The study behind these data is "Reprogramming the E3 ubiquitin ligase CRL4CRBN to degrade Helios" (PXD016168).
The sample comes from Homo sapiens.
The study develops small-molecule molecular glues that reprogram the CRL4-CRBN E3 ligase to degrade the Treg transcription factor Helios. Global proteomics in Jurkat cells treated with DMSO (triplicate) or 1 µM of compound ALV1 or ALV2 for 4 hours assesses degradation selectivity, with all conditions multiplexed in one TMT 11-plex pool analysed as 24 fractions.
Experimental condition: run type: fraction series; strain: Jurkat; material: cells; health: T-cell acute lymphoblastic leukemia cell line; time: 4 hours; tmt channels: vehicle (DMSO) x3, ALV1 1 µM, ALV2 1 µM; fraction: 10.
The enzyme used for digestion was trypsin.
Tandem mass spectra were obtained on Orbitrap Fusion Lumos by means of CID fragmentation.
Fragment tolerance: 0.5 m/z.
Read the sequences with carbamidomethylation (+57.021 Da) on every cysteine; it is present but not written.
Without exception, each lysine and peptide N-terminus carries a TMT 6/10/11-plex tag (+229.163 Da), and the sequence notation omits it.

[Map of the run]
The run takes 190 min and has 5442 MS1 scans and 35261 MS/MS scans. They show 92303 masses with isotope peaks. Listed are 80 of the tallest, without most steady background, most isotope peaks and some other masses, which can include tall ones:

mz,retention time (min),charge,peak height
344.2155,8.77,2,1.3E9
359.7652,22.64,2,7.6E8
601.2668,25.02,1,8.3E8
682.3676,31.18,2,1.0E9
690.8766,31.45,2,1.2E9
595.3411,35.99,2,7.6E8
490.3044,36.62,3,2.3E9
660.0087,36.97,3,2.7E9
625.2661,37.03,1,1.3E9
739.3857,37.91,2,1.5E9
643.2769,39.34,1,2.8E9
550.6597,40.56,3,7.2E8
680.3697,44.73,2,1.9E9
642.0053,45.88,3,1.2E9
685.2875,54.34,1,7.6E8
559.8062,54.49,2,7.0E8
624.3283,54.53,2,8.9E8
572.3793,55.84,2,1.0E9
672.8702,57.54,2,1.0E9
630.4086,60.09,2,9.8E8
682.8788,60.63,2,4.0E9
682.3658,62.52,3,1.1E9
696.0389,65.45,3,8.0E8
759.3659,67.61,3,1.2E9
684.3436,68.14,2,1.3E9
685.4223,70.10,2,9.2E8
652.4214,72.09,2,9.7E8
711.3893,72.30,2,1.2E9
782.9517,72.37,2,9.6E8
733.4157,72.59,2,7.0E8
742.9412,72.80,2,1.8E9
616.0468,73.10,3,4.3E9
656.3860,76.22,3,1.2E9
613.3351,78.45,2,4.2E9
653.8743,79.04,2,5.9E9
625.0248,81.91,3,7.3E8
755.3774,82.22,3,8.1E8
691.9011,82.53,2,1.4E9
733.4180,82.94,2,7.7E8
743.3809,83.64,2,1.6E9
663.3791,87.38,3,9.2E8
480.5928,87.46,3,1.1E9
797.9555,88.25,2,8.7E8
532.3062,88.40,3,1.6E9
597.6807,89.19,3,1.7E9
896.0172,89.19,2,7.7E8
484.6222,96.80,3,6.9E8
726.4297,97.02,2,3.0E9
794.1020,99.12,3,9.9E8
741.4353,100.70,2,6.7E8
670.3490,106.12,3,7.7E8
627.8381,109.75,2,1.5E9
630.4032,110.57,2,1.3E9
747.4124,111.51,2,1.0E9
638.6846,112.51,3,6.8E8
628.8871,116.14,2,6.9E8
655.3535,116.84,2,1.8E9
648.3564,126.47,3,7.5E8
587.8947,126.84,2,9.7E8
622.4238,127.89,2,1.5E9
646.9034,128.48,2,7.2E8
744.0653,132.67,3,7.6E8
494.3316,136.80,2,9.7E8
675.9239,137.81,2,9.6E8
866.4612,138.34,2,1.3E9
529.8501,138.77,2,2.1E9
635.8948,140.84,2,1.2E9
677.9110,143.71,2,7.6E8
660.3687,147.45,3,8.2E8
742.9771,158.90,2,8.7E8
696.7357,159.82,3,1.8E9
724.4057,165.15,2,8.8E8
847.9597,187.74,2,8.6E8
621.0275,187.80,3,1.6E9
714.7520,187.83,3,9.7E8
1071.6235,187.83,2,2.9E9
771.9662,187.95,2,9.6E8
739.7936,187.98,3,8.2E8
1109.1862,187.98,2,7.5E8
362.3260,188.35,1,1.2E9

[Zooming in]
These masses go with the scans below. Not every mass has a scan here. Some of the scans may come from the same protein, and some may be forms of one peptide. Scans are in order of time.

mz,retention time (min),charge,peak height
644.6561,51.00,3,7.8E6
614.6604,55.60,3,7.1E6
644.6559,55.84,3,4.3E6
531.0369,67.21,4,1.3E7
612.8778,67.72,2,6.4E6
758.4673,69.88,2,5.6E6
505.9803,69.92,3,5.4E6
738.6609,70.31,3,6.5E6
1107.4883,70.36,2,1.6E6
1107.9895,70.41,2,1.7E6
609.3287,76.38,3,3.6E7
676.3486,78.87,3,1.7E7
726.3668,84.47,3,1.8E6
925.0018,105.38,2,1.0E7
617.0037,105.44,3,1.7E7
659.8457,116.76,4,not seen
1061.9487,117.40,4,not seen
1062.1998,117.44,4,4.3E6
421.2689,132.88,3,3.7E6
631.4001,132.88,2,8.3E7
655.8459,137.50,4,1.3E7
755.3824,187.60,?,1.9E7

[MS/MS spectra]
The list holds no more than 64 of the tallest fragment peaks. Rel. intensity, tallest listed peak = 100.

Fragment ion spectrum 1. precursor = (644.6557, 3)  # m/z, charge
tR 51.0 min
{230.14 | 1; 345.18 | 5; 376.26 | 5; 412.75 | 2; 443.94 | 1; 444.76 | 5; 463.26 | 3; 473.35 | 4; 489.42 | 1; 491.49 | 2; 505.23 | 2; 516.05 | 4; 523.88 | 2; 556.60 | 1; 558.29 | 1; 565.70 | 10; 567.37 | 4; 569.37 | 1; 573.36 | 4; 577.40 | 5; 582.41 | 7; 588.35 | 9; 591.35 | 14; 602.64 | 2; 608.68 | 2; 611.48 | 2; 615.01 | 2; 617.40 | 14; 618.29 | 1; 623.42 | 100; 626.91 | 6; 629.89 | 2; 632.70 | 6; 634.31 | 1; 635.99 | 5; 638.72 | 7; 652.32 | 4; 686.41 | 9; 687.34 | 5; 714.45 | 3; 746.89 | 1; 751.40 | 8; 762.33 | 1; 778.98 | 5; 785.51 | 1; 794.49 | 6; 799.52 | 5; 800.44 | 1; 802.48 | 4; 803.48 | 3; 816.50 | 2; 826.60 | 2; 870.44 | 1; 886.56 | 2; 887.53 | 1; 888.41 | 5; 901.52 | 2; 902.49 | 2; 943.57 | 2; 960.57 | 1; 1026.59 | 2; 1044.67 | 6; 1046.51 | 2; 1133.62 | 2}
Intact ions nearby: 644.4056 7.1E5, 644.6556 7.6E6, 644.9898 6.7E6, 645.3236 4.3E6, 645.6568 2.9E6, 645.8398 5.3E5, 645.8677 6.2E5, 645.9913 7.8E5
What each peak is:
b1 345.18
y4 376.26
y8^2+ 444.76
y5 505.23
y11^2+ 567.37
b3 573.36
b9-18^2+ 582.41
b9^2+ 591.35
y12^2+ 623.42
y6 652.32
b4 686.41
b4 M+1 687.34
b11^2+ 714.45
y7 751.40
b12^2+ 778.98
y15^2+ 794.49
b5 799.52
b5 M+1 800.44
b6 886.56
b6 M+1 887.53
y8 888.41
b7 943.57
b8-18 1026.59
b8 1044.67
y10 1046.51
y11 1133.62
Top candidate: DPMLLSGTHVM[Oxidation]EGSGR (confidence 0.99)
Protein: Plasma membrane calcium-transporting ATPase 4 (ATP2B4, P23634) (or a close relative)

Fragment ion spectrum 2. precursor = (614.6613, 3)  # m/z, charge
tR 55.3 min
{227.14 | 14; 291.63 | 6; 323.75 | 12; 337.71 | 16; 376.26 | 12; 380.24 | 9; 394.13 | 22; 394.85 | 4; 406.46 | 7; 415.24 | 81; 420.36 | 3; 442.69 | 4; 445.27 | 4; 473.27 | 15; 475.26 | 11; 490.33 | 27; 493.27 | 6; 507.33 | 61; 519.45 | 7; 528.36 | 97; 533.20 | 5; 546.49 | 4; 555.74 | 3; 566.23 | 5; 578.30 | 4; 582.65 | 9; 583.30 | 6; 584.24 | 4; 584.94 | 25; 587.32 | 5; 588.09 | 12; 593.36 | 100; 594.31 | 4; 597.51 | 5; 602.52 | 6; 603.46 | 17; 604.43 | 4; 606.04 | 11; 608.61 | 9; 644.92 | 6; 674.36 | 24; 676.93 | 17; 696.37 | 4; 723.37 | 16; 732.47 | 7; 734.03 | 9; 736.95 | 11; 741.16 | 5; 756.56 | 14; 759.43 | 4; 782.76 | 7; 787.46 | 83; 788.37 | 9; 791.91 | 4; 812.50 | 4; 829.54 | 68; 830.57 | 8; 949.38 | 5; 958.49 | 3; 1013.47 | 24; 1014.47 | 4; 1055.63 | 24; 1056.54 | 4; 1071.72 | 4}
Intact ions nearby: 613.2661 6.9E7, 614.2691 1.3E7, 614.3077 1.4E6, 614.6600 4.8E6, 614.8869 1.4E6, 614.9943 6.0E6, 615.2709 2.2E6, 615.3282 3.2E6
What each peak is:
b3^2+ 337.71
y1 376.26
b4^2+ 394.13
y5^2+ 415.24
b5^2+ 442.69
y2-17 473.27
y2 490.33
b6^2+ 507.33
y7^2+ 528.36
b7^2+ 555.74
y8^2+ 584.94
y3 603.46
y3 M+1 604.43
b3 674.36
b9^2+ 676.93
y4 732.47
b10^2+ 734.03
a4 759.43
b4 787.46
b4 M+1 788.37
y5-17 812.50
y5 829.54
y5 M+1 830.57
y6 958.49
b6 1013.47
b6 M+1 1014.47
y7 1055.63
y7 M+1 1056.54
Top candidate: M[Oxidation]CHLPEPELNK (confidence 0.99)
Protein: Protein kinase C theta type (PRKCQ, Q04759)

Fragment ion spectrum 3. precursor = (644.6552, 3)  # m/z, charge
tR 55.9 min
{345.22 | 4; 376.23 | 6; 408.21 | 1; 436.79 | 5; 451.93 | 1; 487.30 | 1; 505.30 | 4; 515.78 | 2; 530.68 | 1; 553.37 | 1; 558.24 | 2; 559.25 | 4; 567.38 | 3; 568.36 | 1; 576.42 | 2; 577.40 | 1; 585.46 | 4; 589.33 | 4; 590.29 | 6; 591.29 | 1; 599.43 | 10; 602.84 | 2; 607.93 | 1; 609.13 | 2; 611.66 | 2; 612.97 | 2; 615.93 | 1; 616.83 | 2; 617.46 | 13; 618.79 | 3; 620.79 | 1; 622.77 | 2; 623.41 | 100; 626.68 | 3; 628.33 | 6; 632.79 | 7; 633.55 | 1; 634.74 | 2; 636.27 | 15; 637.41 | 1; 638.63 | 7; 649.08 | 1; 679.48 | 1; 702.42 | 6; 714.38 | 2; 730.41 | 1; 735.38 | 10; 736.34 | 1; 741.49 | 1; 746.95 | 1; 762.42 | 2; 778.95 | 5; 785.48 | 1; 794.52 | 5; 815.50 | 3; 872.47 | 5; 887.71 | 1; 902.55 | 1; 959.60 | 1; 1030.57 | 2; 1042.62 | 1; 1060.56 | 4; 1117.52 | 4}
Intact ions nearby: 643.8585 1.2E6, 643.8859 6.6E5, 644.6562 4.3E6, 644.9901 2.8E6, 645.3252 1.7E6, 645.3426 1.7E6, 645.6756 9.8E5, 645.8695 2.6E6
Same precursor as scan 1, but 5 min later. A modification may sit on another residue here, which would move the fragments between the two sites. Shared peaks include that scan's b1, b11^2+, b12^2+, y4, y5 and y15^2+.
What each peak is:
b1 345.22
y4 376.23
y8^2+ 436.79
y5 505.30
y11^2+ 559.25
b3 589.33
b9^2+ 599.43
y6 636.27
y6 M+1 637.41
b4 702.42
b11^2+ 714.38
y7 735.38
y7 M+1 736.34
b12^2+ 778.95
y15^2+ 794.52
b5 815.50
y8 872.47
y10 1030.57
b8 1060.56
y11 1117.52
Top candidate: DPM[Oxidation]LLSGTHVMEGSGR (confidence 0.99)
Protein: Plasma membrane calcium-transporting ATPase 4 (ATP2B4, P23634) (or a close relative)

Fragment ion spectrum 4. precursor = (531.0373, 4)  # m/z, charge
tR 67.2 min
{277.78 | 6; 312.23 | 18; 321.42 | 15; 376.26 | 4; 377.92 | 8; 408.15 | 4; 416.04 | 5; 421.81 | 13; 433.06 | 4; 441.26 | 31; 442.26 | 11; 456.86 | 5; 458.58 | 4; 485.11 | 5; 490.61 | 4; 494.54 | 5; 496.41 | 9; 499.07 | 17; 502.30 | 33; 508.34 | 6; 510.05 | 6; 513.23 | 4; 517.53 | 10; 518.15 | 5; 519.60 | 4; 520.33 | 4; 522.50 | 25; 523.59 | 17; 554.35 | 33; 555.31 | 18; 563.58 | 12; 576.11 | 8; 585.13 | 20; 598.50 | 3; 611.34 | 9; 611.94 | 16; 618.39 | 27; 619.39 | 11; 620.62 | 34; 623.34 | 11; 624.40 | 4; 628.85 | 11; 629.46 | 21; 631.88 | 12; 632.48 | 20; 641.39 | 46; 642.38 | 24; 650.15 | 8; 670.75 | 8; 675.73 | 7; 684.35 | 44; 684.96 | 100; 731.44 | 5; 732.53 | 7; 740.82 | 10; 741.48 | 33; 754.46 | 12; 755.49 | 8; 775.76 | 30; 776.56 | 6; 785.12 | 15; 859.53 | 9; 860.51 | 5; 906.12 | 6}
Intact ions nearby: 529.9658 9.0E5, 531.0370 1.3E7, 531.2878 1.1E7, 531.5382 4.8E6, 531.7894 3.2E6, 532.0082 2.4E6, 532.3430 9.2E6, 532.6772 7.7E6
What each peak is:
y4^2+ 277.78
y2 312.23
y5^2+ 321.42
y3 441.26
y3 M+1 442.26
b7^2+ 499.07
y13^3+ 502.30
y4 554.35
y10^2+ 563.58
b9^2+ 585.13
b10-18^2+ 611.34
b4 618.39
b4 M+1 619.39
b10^2+ 620.62
y11^2+ 631.88
y5 641.39
y5 M+1 642.38
b11^2+ 684.35
b5 731.44
b12^2+ 740.82
y6 754.46
y6 M+1 755.49
b6 859.53
b6 M+1 860.51
Top candidate: VSSDLQHATAQLSLEHR (confidence 0.99)
Protein: ETS domain-containing transcription factor ERF (ERF, P50548)

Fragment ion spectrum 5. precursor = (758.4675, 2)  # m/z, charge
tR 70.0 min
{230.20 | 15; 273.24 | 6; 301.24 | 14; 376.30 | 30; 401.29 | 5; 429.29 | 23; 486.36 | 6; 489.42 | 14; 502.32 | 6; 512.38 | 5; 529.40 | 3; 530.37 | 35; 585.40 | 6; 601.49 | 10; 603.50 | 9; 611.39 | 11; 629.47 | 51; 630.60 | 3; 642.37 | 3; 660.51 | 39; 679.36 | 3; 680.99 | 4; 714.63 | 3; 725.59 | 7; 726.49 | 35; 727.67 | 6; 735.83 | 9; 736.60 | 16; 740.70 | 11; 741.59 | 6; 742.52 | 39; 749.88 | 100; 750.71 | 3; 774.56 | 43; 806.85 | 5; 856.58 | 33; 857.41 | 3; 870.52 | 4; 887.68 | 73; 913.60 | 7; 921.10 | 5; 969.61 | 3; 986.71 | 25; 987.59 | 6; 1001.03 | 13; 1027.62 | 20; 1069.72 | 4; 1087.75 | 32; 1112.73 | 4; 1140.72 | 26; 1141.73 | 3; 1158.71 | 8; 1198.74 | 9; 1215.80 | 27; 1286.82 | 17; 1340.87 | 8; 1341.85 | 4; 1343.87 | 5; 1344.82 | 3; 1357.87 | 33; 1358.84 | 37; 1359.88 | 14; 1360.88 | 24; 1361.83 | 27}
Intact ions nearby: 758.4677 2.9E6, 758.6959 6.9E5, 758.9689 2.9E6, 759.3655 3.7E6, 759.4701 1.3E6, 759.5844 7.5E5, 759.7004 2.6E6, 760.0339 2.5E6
What each peak is:
a1 273.24
b1 301.24
y1 376.30
a2 401.29
b2 429.29
y2 489.42
a3 502.32
b3-18 512.38
b3 530.37
y3-18 585.40
a4 601.49
y3 603.50
b4-18 611.39
b4 629.47
b4 M+1 630.60
y4 660.51
a5 714.63
b5-17 725.59
b5 742.52
precursor-18^2+ 749.88
y5 774.56
b6 856.58
b6 M+1 857.41
y6-17 870.52
y6 887.68
b7 913.60
y7-17 969.61
y7 986.71
y7 M+1 987.59
b8 1027.62
y8-18 1069.72
y8 1087.75
a9 1112.73
b9 1140.72
b9 M+1 1141.73
y9-17 1198.74
y9 1215.80
Top candidate: AQTVLNGNLK (confidence 0.99)
Protein: RecQ-like DNA helicase BLM (BLM, P54132)

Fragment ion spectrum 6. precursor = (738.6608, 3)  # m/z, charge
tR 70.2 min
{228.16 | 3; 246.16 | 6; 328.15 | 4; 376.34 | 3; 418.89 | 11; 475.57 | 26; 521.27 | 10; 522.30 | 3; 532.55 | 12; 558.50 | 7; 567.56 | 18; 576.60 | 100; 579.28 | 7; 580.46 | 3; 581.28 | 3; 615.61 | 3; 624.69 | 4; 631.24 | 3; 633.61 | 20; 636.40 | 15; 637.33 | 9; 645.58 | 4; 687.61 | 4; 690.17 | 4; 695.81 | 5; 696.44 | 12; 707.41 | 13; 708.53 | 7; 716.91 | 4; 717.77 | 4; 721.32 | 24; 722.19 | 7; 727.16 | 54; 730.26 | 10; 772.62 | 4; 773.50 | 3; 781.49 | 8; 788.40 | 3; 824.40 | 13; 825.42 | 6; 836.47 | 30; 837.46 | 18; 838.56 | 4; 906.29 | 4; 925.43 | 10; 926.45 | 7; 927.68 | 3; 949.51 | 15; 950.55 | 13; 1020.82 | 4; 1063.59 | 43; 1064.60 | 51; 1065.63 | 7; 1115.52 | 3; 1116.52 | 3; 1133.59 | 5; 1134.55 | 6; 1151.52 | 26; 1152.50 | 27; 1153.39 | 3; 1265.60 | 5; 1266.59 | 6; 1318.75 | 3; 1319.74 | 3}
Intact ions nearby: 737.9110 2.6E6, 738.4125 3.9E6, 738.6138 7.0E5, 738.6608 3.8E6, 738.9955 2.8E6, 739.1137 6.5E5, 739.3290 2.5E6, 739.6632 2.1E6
What each peak is:
y2 246.16
b5^2+ 418.89
b6^2+ 475.57
y4 521.27
y4 M+1 522.30
b7^2+ 532.55
y10^2+ 576.60
b3 579.28
b3 M+1 580.46
y11^2+ 633.61
y5 636.40
b9^2+ 645.58
b10^2+ 695.81
b4 707.41
b4 M+1 708.53
y7 824.40
y7 M+1 825.42
b5 836.47
b5 M+1 837.46
y8 925.43
y8 M+1 926.45
b6 949.51
b7 1063.59
y10-17 1134.55
y10 1151.52
y11 1265.60
Top candidate: MSMQELNPETSTDCDAR (confidence 0.99)
Protein: RecQ-like DNA helicase BLM (BLM, P54132)

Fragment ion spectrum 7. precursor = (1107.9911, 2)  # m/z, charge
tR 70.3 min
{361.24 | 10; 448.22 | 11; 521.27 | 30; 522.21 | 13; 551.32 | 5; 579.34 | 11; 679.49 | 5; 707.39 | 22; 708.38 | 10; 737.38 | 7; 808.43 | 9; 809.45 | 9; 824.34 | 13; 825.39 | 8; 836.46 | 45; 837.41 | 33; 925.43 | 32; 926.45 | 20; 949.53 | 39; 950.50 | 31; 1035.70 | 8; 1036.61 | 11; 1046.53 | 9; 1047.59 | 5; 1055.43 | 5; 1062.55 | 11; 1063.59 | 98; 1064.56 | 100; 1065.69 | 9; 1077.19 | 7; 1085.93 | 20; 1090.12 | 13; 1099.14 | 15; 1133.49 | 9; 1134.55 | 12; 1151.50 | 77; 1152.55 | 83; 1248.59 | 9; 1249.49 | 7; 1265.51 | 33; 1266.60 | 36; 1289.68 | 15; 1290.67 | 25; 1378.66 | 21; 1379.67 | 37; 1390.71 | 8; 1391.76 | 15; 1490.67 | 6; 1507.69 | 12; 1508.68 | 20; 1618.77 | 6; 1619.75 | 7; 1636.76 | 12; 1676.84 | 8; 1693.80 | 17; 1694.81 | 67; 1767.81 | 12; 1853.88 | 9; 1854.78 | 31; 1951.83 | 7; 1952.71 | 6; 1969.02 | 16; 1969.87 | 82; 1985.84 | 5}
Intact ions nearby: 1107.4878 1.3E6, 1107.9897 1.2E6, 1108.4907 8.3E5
Compared with scan 6, this peptide measures about 1.01 Da heavier. Recurring here: that scan's b3, b4, b5, b6, y4, y7, y8 and y10.
What each peak is:
y3 or b1 361.24
b2 448.22
y4 521.27
y4 M+1 522.21
a3 551.32
b3 579.34
a4 679.49
b4 707.39
b4 M+1 708.38
y6 737.38
a5 808.43
y7 824.34
y7 M+1 825.39
b5 836.46
y8 925.43
y8 M+1 926.45
b6 949.53
a7 1036.61
b7-18 1046.53
b7 1064.56
b7 M+1 1065.69
precursor-18^2+ 1099.14
y10-18 1133.49
y10-17 1134.55
y10 1151.50
y11-18 1248.59
y11 1266.60
b9 1290.67
y12 1379.67
b10 1391.76
y13-18 1490.67
y13 1508.68
y14-18 1618.77
y14-17 1619.75
y14 1636.76
b13-18 1676.84
b13 1694.81
y15 1767.81
y16 1854.78
b15-18 1951.83
b15-18 M+1 1952.71
b15 1969.87
Top candidate: MSMQELN[Deamidated]PETSTDCDAR (confidence 0.50) / MSMQELNPETSTDCDAR picked at isotope +1 (confidence 0.40)
The extra dalton could be deamidation or an isotope peak.
Protein: RecQ-like DNA helicase BLM (BLM, P54132)

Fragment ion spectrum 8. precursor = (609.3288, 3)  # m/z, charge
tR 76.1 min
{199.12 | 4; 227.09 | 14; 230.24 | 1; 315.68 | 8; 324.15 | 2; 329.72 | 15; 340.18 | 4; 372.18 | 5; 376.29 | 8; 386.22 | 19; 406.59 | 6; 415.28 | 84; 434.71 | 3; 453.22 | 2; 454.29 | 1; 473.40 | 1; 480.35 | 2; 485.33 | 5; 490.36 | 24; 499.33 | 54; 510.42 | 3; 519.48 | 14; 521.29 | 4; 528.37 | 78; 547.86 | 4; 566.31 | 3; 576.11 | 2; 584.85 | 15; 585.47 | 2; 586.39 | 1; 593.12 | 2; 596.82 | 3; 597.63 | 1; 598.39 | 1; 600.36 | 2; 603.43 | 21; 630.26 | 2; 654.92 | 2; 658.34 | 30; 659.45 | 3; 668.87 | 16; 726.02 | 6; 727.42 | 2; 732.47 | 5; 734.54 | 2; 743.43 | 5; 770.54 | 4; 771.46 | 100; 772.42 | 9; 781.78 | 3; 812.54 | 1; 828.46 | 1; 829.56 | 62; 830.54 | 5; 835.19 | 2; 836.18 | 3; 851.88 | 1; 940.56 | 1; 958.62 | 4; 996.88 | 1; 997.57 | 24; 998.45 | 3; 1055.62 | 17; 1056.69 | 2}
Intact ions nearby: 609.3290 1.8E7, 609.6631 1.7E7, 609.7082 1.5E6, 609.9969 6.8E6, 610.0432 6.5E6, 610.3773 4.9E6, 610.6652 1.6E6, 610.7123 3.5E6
Compared with scan 2, this peptide measures about 16.00 Da lighter. Shared peaks include that scan's y3, y4, y5, y5^2+, y6, y7, y7^2+ and y8^2+. Moved by the same mass, divided by the ion's charge: scan 2's b3 to 658.34, b3^2+ to 329.72, b4 to 771.46, b4^2+ to 386.22, b5^2+ to 434.71.
What each peak is:
b3^2+ 329.72
y1 376.29
b4^2+ 386.22
y5^2+ 415.28
b5^2+ 434.71
y2 490.36
b6^2+ 499.33
y7-18^2+ 519.48
b2 521.29
y7^2+ 528.37
b7^2+ 547.86
y8^2+ 584.85
y3 603.43
b3 658.34
b3 M+1 659.45
b9^2+ 668.87
b10^2+ 726.02
y4 732.47
a4 743.43
b4 771.46
b4 M+1 772.42
y5 829.56
y5 M+1 830.54
y6 958.62
b6 997.57
b6 M+1 998.45
y7 1055.62
y7 M+1 1056.69
Top candidate: MCHLPEPELNK (confidence 0.99)
Protein: Protein kinase C theta type (PRKCQ, Q04759)

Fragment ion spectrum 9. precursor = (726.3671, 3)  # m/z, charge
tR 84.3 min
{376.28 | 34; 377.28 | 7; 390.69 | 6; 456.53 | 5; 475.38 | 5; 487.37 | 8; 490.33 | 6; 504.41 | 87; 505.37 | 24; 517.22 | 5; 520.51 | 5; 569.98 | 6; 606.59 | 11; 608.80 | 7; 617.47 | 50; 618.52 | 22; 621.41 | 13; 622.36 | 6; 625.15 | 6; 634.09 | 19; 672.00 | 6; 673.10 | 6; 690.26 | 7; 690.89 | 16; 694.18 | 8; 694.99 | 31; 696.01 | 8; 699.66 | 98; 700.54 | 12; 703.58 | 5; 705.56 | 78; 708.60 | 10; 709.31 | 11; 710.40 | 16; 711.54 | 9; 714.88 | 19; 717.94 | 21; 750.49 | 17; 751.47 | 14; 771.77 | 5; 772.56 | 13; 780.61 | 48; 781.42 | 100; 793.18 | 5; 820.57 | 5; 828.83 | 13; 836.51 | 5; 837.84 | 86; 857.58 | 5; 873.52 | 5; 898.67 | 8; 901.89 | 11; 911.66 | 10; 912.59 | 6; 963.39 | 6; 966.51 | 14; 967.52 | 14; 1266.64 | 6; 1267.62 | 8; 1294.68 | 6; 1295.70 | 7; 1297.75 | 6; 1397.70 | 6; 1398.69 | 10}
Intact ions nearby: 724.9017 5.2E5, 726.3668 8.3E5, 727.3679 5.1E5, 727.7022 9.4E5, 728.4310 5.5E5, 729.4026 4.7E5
What each peak is:
y1 376.28
y1 M+1 377.28
y5^2+ 456.53
y2-17 487.37
y2 504.41
y2 M+1 505.37
y6^2+ 520.51
b8^2+ 569.98
y8^2+ 606.59
y3 617.47
y3 M+1 618.52
b3 621.41
b3 M+1 622.36
b9^2+ 634.09
b10^2+ 699.66
y10-18^2+ 705.56
b4 750.49
y4 780.61
y12^2+ or b12-18^2+ 828.83
b12^2+ 837.84
y5 911.66
y5 M+1 912.59
b6 966.51
b9 1266.64
b10 1397.70
Top candidate: EYVESEN[Deamidated]GQMYIQK (confidence 0.85)
Protein: Protein kinase C theta type (PRKCQ, Q04759)

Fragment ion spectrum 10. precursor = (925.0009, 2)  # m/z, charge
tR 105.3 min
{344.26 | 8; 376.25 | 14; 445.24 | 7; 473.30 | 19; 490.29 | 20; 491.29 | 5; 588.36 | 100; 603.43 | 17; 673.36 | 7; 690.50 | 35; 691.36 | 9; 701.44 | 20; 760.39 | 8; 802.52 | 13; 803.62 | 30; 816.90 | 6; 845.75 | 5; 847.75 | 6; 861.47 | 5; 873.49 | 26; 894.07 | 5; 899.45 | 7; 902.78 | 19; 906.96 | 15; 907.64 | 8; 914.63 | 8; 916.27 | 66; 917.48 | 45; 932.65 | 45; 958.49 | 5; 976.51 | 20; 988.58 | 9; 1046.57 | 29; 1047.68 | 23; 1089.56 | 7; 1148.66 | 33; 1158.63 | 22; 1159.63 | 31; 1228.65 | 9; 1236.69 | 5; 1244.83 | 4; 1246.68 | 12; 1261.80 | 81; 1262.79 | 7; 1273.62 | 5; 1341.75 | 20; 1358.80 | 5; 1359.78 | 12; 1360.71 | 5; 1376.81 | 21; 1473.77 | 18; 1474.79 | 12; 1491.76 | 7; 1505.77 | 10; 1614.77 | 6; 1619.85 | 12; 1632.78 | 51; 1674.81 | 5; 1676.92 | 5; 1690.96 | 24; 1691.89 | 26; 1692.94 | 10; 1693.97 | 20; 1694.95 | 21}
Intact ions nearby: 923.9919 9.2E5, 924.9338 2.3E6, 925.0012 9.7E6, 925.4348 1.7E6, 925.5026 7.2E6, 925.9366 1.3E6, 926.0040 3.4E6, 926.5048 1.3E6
What each peak is:
b1 344.26
y1 376.25
a2 445.24
b2 473.30
y2 490.29
y2 M+1 491.29
b3 588.36
y3 603.43
y4 690.50
y4 M+1 691.36
b4 701.44
b5 802.52
y5 803.62
b6-18 899.45
y6-18 914.63
precursor-18^2+ 916.27
y6 932.65
b7 1046.57
y7 1047.68
y8 1148.66
b8 1159.63
b9-18 1228.65
y9-17 1244.83
b9 1246.68
y9 1261.80
y9 M+1 1262.79
b10-18 1341.75
y10-18 1358.80
b10 1359.78
b10 M+1 1360.71
y10 1376.81
b11 1473.77
b11 M+1 1474.79
y11 1505.77
Top candidate: NEDLTDELSLNK (confidence 0.99)
Protein: Dual specificity protein kinase TTK (TTK, P33981)

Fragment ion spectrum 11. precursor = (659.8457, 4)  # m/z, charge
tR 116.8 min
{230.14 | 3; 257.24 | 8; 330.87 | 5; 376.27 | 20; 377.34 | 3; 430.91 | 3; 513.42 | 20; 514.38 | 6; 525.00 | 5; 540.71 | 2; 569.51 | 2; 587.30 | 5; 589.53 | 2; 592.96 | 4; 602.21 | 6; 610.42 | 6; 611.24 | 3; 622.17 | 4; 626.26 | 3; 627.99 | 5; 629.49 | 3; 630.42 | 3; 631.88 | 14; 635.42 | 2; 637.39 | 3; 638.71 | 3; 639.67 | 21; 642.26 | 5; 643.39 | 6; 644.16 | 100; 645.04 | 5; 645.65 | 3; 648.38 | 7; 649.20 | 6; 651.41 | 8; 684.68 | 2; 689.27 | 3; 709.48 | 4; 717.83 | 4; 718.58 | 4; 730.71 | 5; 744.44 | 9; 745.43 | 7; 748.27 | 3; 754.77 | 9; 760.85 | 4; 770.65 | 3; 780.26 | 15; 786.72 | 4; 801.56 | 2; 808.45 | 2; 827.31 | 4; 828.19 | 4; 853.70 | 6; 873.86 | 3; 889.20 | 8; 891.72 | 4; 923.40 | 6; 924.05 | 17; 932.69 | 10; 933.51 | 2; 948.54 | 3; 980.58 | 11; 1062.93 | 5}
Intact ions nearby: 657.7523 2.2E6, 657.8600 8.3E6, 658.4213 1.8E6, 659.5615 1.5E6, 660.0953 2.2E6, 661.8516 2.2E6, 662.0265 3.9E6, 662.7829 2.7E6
What each peak is:
y1 376.27
y1 M+1 377.34
y2 513.42
y2 M+1 514.38
b5 629.49
y14^3+ 631.88
b6 744.44
b19^3+ 754.77
b13^2+ 780.26
b15^2+ 889.20
b16^2+ 932.69
Top candidate: VSGGVDM[Oxidation]SSHQEVFASLFHK (confidence 0.99)
Protein: Inverted formin-2 (INF2, Q27J81)

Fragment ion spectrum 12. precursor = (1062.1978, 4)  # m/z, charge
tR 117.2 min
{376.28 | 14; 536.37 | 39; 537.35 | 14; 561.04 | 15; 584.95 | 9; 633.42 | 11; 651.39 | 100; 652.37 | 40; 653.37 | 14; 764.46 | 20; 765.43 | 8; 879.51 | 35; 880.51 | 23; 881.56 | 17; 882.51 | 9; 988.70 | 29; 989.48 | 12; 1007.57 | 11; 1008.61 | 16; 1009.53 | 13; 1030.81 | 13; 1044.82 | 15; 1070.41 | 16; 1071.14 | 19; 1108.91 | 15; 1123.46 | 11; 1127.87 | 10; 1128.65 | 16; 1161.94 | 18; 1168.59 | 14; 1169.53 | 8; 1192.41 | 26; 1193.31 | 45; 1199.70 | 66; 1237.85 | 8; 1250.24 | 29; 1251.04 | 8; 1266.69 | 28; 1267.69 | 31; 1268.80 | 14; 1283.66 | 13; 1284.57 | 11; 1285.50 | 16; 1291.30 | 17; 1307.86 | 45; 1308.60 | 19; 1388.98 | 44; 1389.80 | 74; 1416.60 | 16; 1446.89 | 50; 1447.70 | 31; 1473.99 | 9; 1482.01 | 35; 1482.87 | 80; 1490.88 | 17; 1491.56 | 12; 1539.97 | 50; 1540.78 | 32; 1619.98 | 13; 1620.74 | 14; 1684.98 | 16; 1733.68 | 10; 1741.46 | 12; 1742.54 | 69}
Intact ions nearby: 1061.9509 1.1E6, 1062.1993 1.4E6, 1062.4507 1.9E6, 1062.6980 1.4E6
What each peak is:
y1 376.28
y2 536.37
y2 M+1 537.35
y7^2+ 584.95
y3-18 633.42
y3 651.39
y3 M+1 652.37
y4 764.46
y4 M+1 765.43
y5 879.51
y5 M+1 880.51
b7-18 1007.57
y6 1008.61
b16^2+ 1070.41
y7 1168.59
y7 M+1 1169.53
y17^2+ 1193.31
b19^2+ 1250.24
b9 1267.69
b9 M+1 1268.80
y8 1283.66
y8 M+1 1284.57
y30^3+ 1285.50
b20^2+ 1307.86
b21^2+ 1388.98
b22^2+ 1446.89
b23^2+ 1482.01
b24^2+ 1539.97
b25^2+ 1619.98
Top candidate: YQQTMGSLQ[Deamidated]PLCHSDYDEDDYDADCEDIDCK (confidence 0.40) / YQQ[Deamidated]TMGSLQPLCHSDYDEDDYDADCEDIDCK (confidence 0.25) / YQ[Deamidated]QTMGSLQPLCHSDYDEDDYDADCEDIDCK (confidence 0.25)
Localization is not certain.
Protein: Transcription initiation factor TFIID subunit 1 (TAF1, P21675)

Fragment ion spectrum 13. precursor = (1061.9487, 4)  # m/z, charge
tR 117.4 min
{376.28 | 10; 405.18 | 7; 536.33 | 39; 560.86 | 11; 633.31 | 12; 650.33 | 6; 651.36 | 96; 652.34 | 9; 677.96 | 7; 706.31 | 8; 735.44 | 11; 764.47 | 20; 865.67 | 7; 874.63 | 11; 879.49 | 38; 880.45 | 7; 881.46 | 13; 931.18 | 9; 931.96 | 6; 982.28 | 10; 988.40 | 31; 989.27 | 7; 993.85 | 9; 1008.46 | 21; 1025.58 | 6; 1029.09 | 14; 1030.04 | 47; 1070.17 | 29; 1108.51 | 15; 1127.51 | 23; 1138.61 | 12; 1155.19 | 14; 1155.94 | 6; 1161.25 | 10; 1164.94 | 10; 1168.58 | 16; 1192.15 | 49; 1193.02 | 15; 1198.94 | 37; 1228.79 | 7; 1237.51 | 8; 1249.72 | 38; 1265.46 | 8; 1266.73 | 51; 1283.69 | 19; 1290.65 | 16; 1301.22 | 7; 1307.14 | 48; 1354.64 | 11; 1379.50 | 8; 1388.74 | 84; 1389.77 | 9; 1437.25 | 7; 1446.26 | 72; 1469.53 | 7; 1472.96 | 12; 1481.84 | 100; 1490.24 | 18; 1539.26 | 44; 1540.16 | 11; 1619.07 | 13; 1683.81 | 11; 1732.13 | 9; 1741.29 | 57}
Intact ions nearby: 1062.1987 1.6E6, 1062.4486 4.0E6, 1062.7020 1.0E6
What each peak is:
y1 376.28
y2 536.33
y3-18 or y8-18^2+ 633.31
y3 651.36
y3 M+1 652.34
y9^2+ 677.96
y10^2+ 735.44
y4 764.47
y12^2+ 874.63
y5 879.49
y5 M+1 880.45
b5 881.46
b14^2+ 931.18
b15^2+ 988.40
y22^3+ 993.85
y6 or b7-17 1008.46
b7 1025.58
b16^2+ 1070.17
b17^2+ 1127.51
b8 1138.61
y7 1168.58
b18^2+ 1192.15
b19^2+ 1249.72
b9 1266.73
y8 1283.69
b20^2+ 1307.14
y9 1354.64
b21^2+ 1388.74
b22-18^2+ 1437.25
b22^2+ 1446.26
y10 1469.53
b23^2+ 1481.84
y22^2+ 1490.24
b24^2+ 1539.26
b25^2+ 1619.07
b26^2+ 1683.81
b27-18^2+ 1732.13
b27^2+ 1741.29
Top candidate: YQQTMGSLQPLCHSDYDEDDYDADCEDIDCK (confidence 0.99)
Protein: Transcription initiation factor TFIID subunit 1 (TAF1, P21675)

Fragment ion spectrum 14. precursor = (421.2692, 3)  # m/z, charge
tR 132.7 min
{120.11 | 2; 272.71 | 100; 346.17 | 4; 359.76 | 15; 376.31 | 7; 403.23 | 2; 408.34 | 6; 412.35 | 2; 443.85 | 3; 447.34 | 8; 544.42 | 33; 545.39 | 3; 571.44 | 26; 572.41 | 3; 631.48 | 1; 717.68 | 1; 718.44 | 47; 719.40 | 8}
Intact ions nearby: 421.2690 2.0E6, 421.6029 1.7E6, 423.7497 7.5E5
What each peak is:
F immonium 120.11
y3^2+ 272.71
y4^2+ 346.17
b4^2+ 359.76
y1 376.31
b5^2+ 408.34
b6^2+ 443.85
y2 447.34
y3 544.42
y3 M+1 545.39
b3 571.44
b3 M+1 572.41
b4 718.44
b4 M+1 719.40
Top candidate: IDIFPAK (confidence 0.99)
Protein: 1-phosphatidylinositol 4,5-bisphosphate phosphodiesterase gamma-1 (PLCG1, P19174)

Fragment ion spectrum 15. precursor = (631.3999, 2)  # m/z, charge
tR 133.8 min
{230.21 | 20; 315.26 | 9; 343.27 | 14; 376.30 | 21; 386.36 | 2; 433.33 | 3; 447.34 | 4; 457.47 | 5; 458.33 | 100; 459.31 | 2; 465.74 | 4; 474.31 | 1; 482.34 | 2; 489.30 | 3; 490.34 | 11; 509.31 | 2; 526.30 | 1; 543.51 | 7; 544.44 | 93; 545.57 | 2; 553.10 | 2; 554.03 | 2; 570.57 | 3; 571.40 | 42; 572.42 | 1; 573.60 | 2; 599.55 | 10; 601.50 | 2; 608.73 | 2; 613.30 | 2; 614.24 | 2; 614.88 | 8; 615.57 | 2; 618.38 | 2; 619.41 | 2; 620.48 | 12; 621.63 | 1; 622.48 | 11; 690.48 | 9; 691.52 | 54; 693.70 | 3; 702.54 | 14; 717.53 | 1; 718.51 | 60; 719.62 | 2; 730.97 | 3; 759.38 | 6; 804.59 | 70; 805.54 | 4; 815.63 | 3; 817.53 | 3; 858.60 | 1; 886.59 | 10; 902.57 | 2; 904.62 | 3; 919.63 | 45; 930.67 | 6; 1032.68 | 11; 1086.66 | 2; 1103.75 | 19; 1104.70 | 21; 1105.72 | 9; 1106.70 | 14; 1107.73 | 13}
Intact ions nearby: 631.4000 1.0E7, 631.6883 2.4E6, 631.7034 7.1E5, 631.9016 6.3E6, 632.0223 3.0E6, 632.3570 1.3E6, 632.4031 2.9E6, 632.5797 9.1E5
Same neutral mass as scan 14, in a different charge state. The peaks in common include scan 14's b3, b4, y1, y2 and y3.
What each peak is:
a1 315.26
b1 343.27
y1 376.30
y2 447.34
b2 458.33
b2 M+1 459.31
a3 543.51
y3 544.44
y3 M+1 545.57
b3 571.40
b3 M+1 572.42
precursor-18^2+ 622.48
a4 690.48
y4 691.52
b4 718.51
b4 M+1 719.62
y5 804.59
y5 M+1 805.54
b5 815.63
b6 886.59
y6 919.63
Top candidate: IDIFPAK (confidence 0.99)
Protein: 1-phosphatidylinositol 4,5-bisphosphate phosphodiesterase gamma-1 (PLCG1, P19174)

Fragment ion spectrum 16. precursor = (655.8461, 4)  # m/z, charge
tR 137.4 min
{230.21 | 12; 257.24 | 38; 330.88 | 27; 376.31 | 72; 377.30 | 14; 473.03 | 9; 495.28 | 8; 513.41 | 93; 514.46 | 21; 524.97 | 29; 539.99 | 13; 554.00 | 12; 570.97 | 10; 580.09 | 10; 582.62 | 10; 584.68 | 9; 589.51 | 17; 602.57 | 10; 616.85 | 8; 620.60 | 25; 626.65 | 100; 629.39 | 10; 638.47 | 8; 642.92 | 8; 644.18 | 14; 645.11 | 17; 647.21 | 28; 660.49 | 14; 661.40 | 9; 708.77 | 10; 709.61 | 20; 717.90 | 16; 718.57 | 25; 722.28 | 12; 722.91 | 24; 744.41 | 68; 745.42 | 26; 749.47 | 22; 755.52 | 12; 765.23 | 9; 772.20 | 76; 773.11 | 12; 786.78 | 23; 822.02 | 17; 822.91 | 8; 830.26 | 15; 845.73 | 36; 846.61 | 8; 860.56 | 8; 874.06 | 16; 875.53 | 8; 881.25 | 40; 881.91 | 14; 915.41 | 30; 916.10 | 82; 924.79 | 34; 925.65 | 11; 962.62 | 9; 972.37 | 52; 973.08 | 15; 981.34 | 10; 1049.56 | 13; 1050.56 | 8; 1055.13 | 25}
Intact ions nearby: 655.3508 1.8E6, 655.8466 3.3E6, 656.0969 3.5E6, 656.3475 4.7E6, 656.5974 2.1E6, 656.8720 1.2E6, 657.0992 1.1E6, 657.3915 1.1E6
Against scan 11, the neutral mass is about 16.00 Da lighter. Shared peaks include scan 11's b5, b6, y1 and y2. Moved by the same mass, divided by the ion's charge: scan 11's b13^2+ to 772.20, b15^2+ to 881.25, b16^2+ to 924.79, y14^3+ to 626.65.
What each peak is:
y2^2+ 257.24
y3^2+ 330.88
y1 376.31
y1 M+1 377.30
y2-18 495.28
y2 513.41
y2 M+1 514.46
y7^2+ 539.99
y8^2+ 589.51
y14^3+ 626.65
b5 629.39
y3 660.49
y10^2+ 717.90
b12^2+ 722.28
b6 744.41
b6 M+1 745.42
y4-18 755.52
b13^2+ 772.20
y11^2+ 786.78
y12^2+ 830.26
b14^2+ 845.73
y5 860.56
b7 875.53
b15^2+ 881.25
b16^2+ 924.79
b8 962.62
b17^2+ 981.34
b9 1049.56
b9 M+1 1050.56
Top candidate: VSGGVDMSSHQEVFASLFHK (confidence 0.99)
Protein: Inverted formin-2 (INF2, Q27J81)

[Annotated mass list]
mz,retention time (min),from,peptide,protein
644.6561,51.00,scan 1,DPMLLSGTHVM[Oxidation]EGSGR,ATP2B4 (or a close relative)
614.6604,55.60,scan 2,M[Oxidation]CHLPEPELNK,PRKCQ
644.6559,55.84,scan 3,DPM[Oxidation]LLSGTHVMEGSGR,ATP2B4 (or a close relative)
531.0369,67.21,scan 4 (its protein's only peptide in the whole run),VSSDLQHATAQLSLEHR,ERF (rests on one peptide)
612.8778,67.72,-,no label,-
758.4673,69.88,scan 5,AQTVLNGNLK,BLM
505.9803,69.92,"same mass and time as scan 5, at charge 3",AQTVLNGNLK,BLM
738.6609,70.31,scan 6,MSMQELNPETSTDCDAR,BLM
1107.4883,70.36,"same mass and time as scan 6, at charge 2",MSMQELNPETSTDCDAR,BLM
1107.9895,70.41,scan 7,MSMQELN[Deamidated]PETSTDCDAR (uncertain),BLM
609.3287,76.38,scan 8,MCHLPEPELNK,PRKCQ
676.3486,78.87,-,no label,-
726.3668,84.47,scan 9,EYVESEN[Deamidated]GQMYIQK,PRKCQ
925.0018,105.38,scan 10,NEDLTDELSLNK,TTK
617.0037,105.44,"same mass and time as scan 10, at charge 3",NEDLTDELSLNK,TTK
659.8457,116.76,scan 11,VSGGVDM[Oxidation]SSHQEVFASLFHK,INF2
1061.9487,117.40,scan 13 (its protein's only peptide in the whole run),YQQTMGSLQPLCHSDYDEDDYDADCEDIDCK,TAF1 (rests on one peptide)
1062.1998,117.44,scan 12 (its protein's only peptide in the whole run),YQQTMGSLQ[Deamidated]PLCHSDYDEDDYDADCEDIDCK (site uncertain),TAF1 (rests on one peptide)
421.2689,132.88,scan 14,IDIFPAK,PLCG1
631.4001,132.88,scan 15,IDIFPAK,PLCG1
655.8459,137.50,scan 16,VSGGVDMSSHQEVFASLFHK,INF2
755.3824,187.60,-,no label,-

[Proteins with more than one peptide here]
- Scans 2, 8 and 9: 2 peptides of Protein kinase C theta type (PRKCQ, Q04759). These scans cover residues 35-48 and 356-366 of its 706 residues.
- Scans 5, 6 and 7: 2 peptides of RecQ-like DNA helicase BLM (BLM, P54132). These scans cover residues 348-364 and 1177-1186 of its 1417 residues.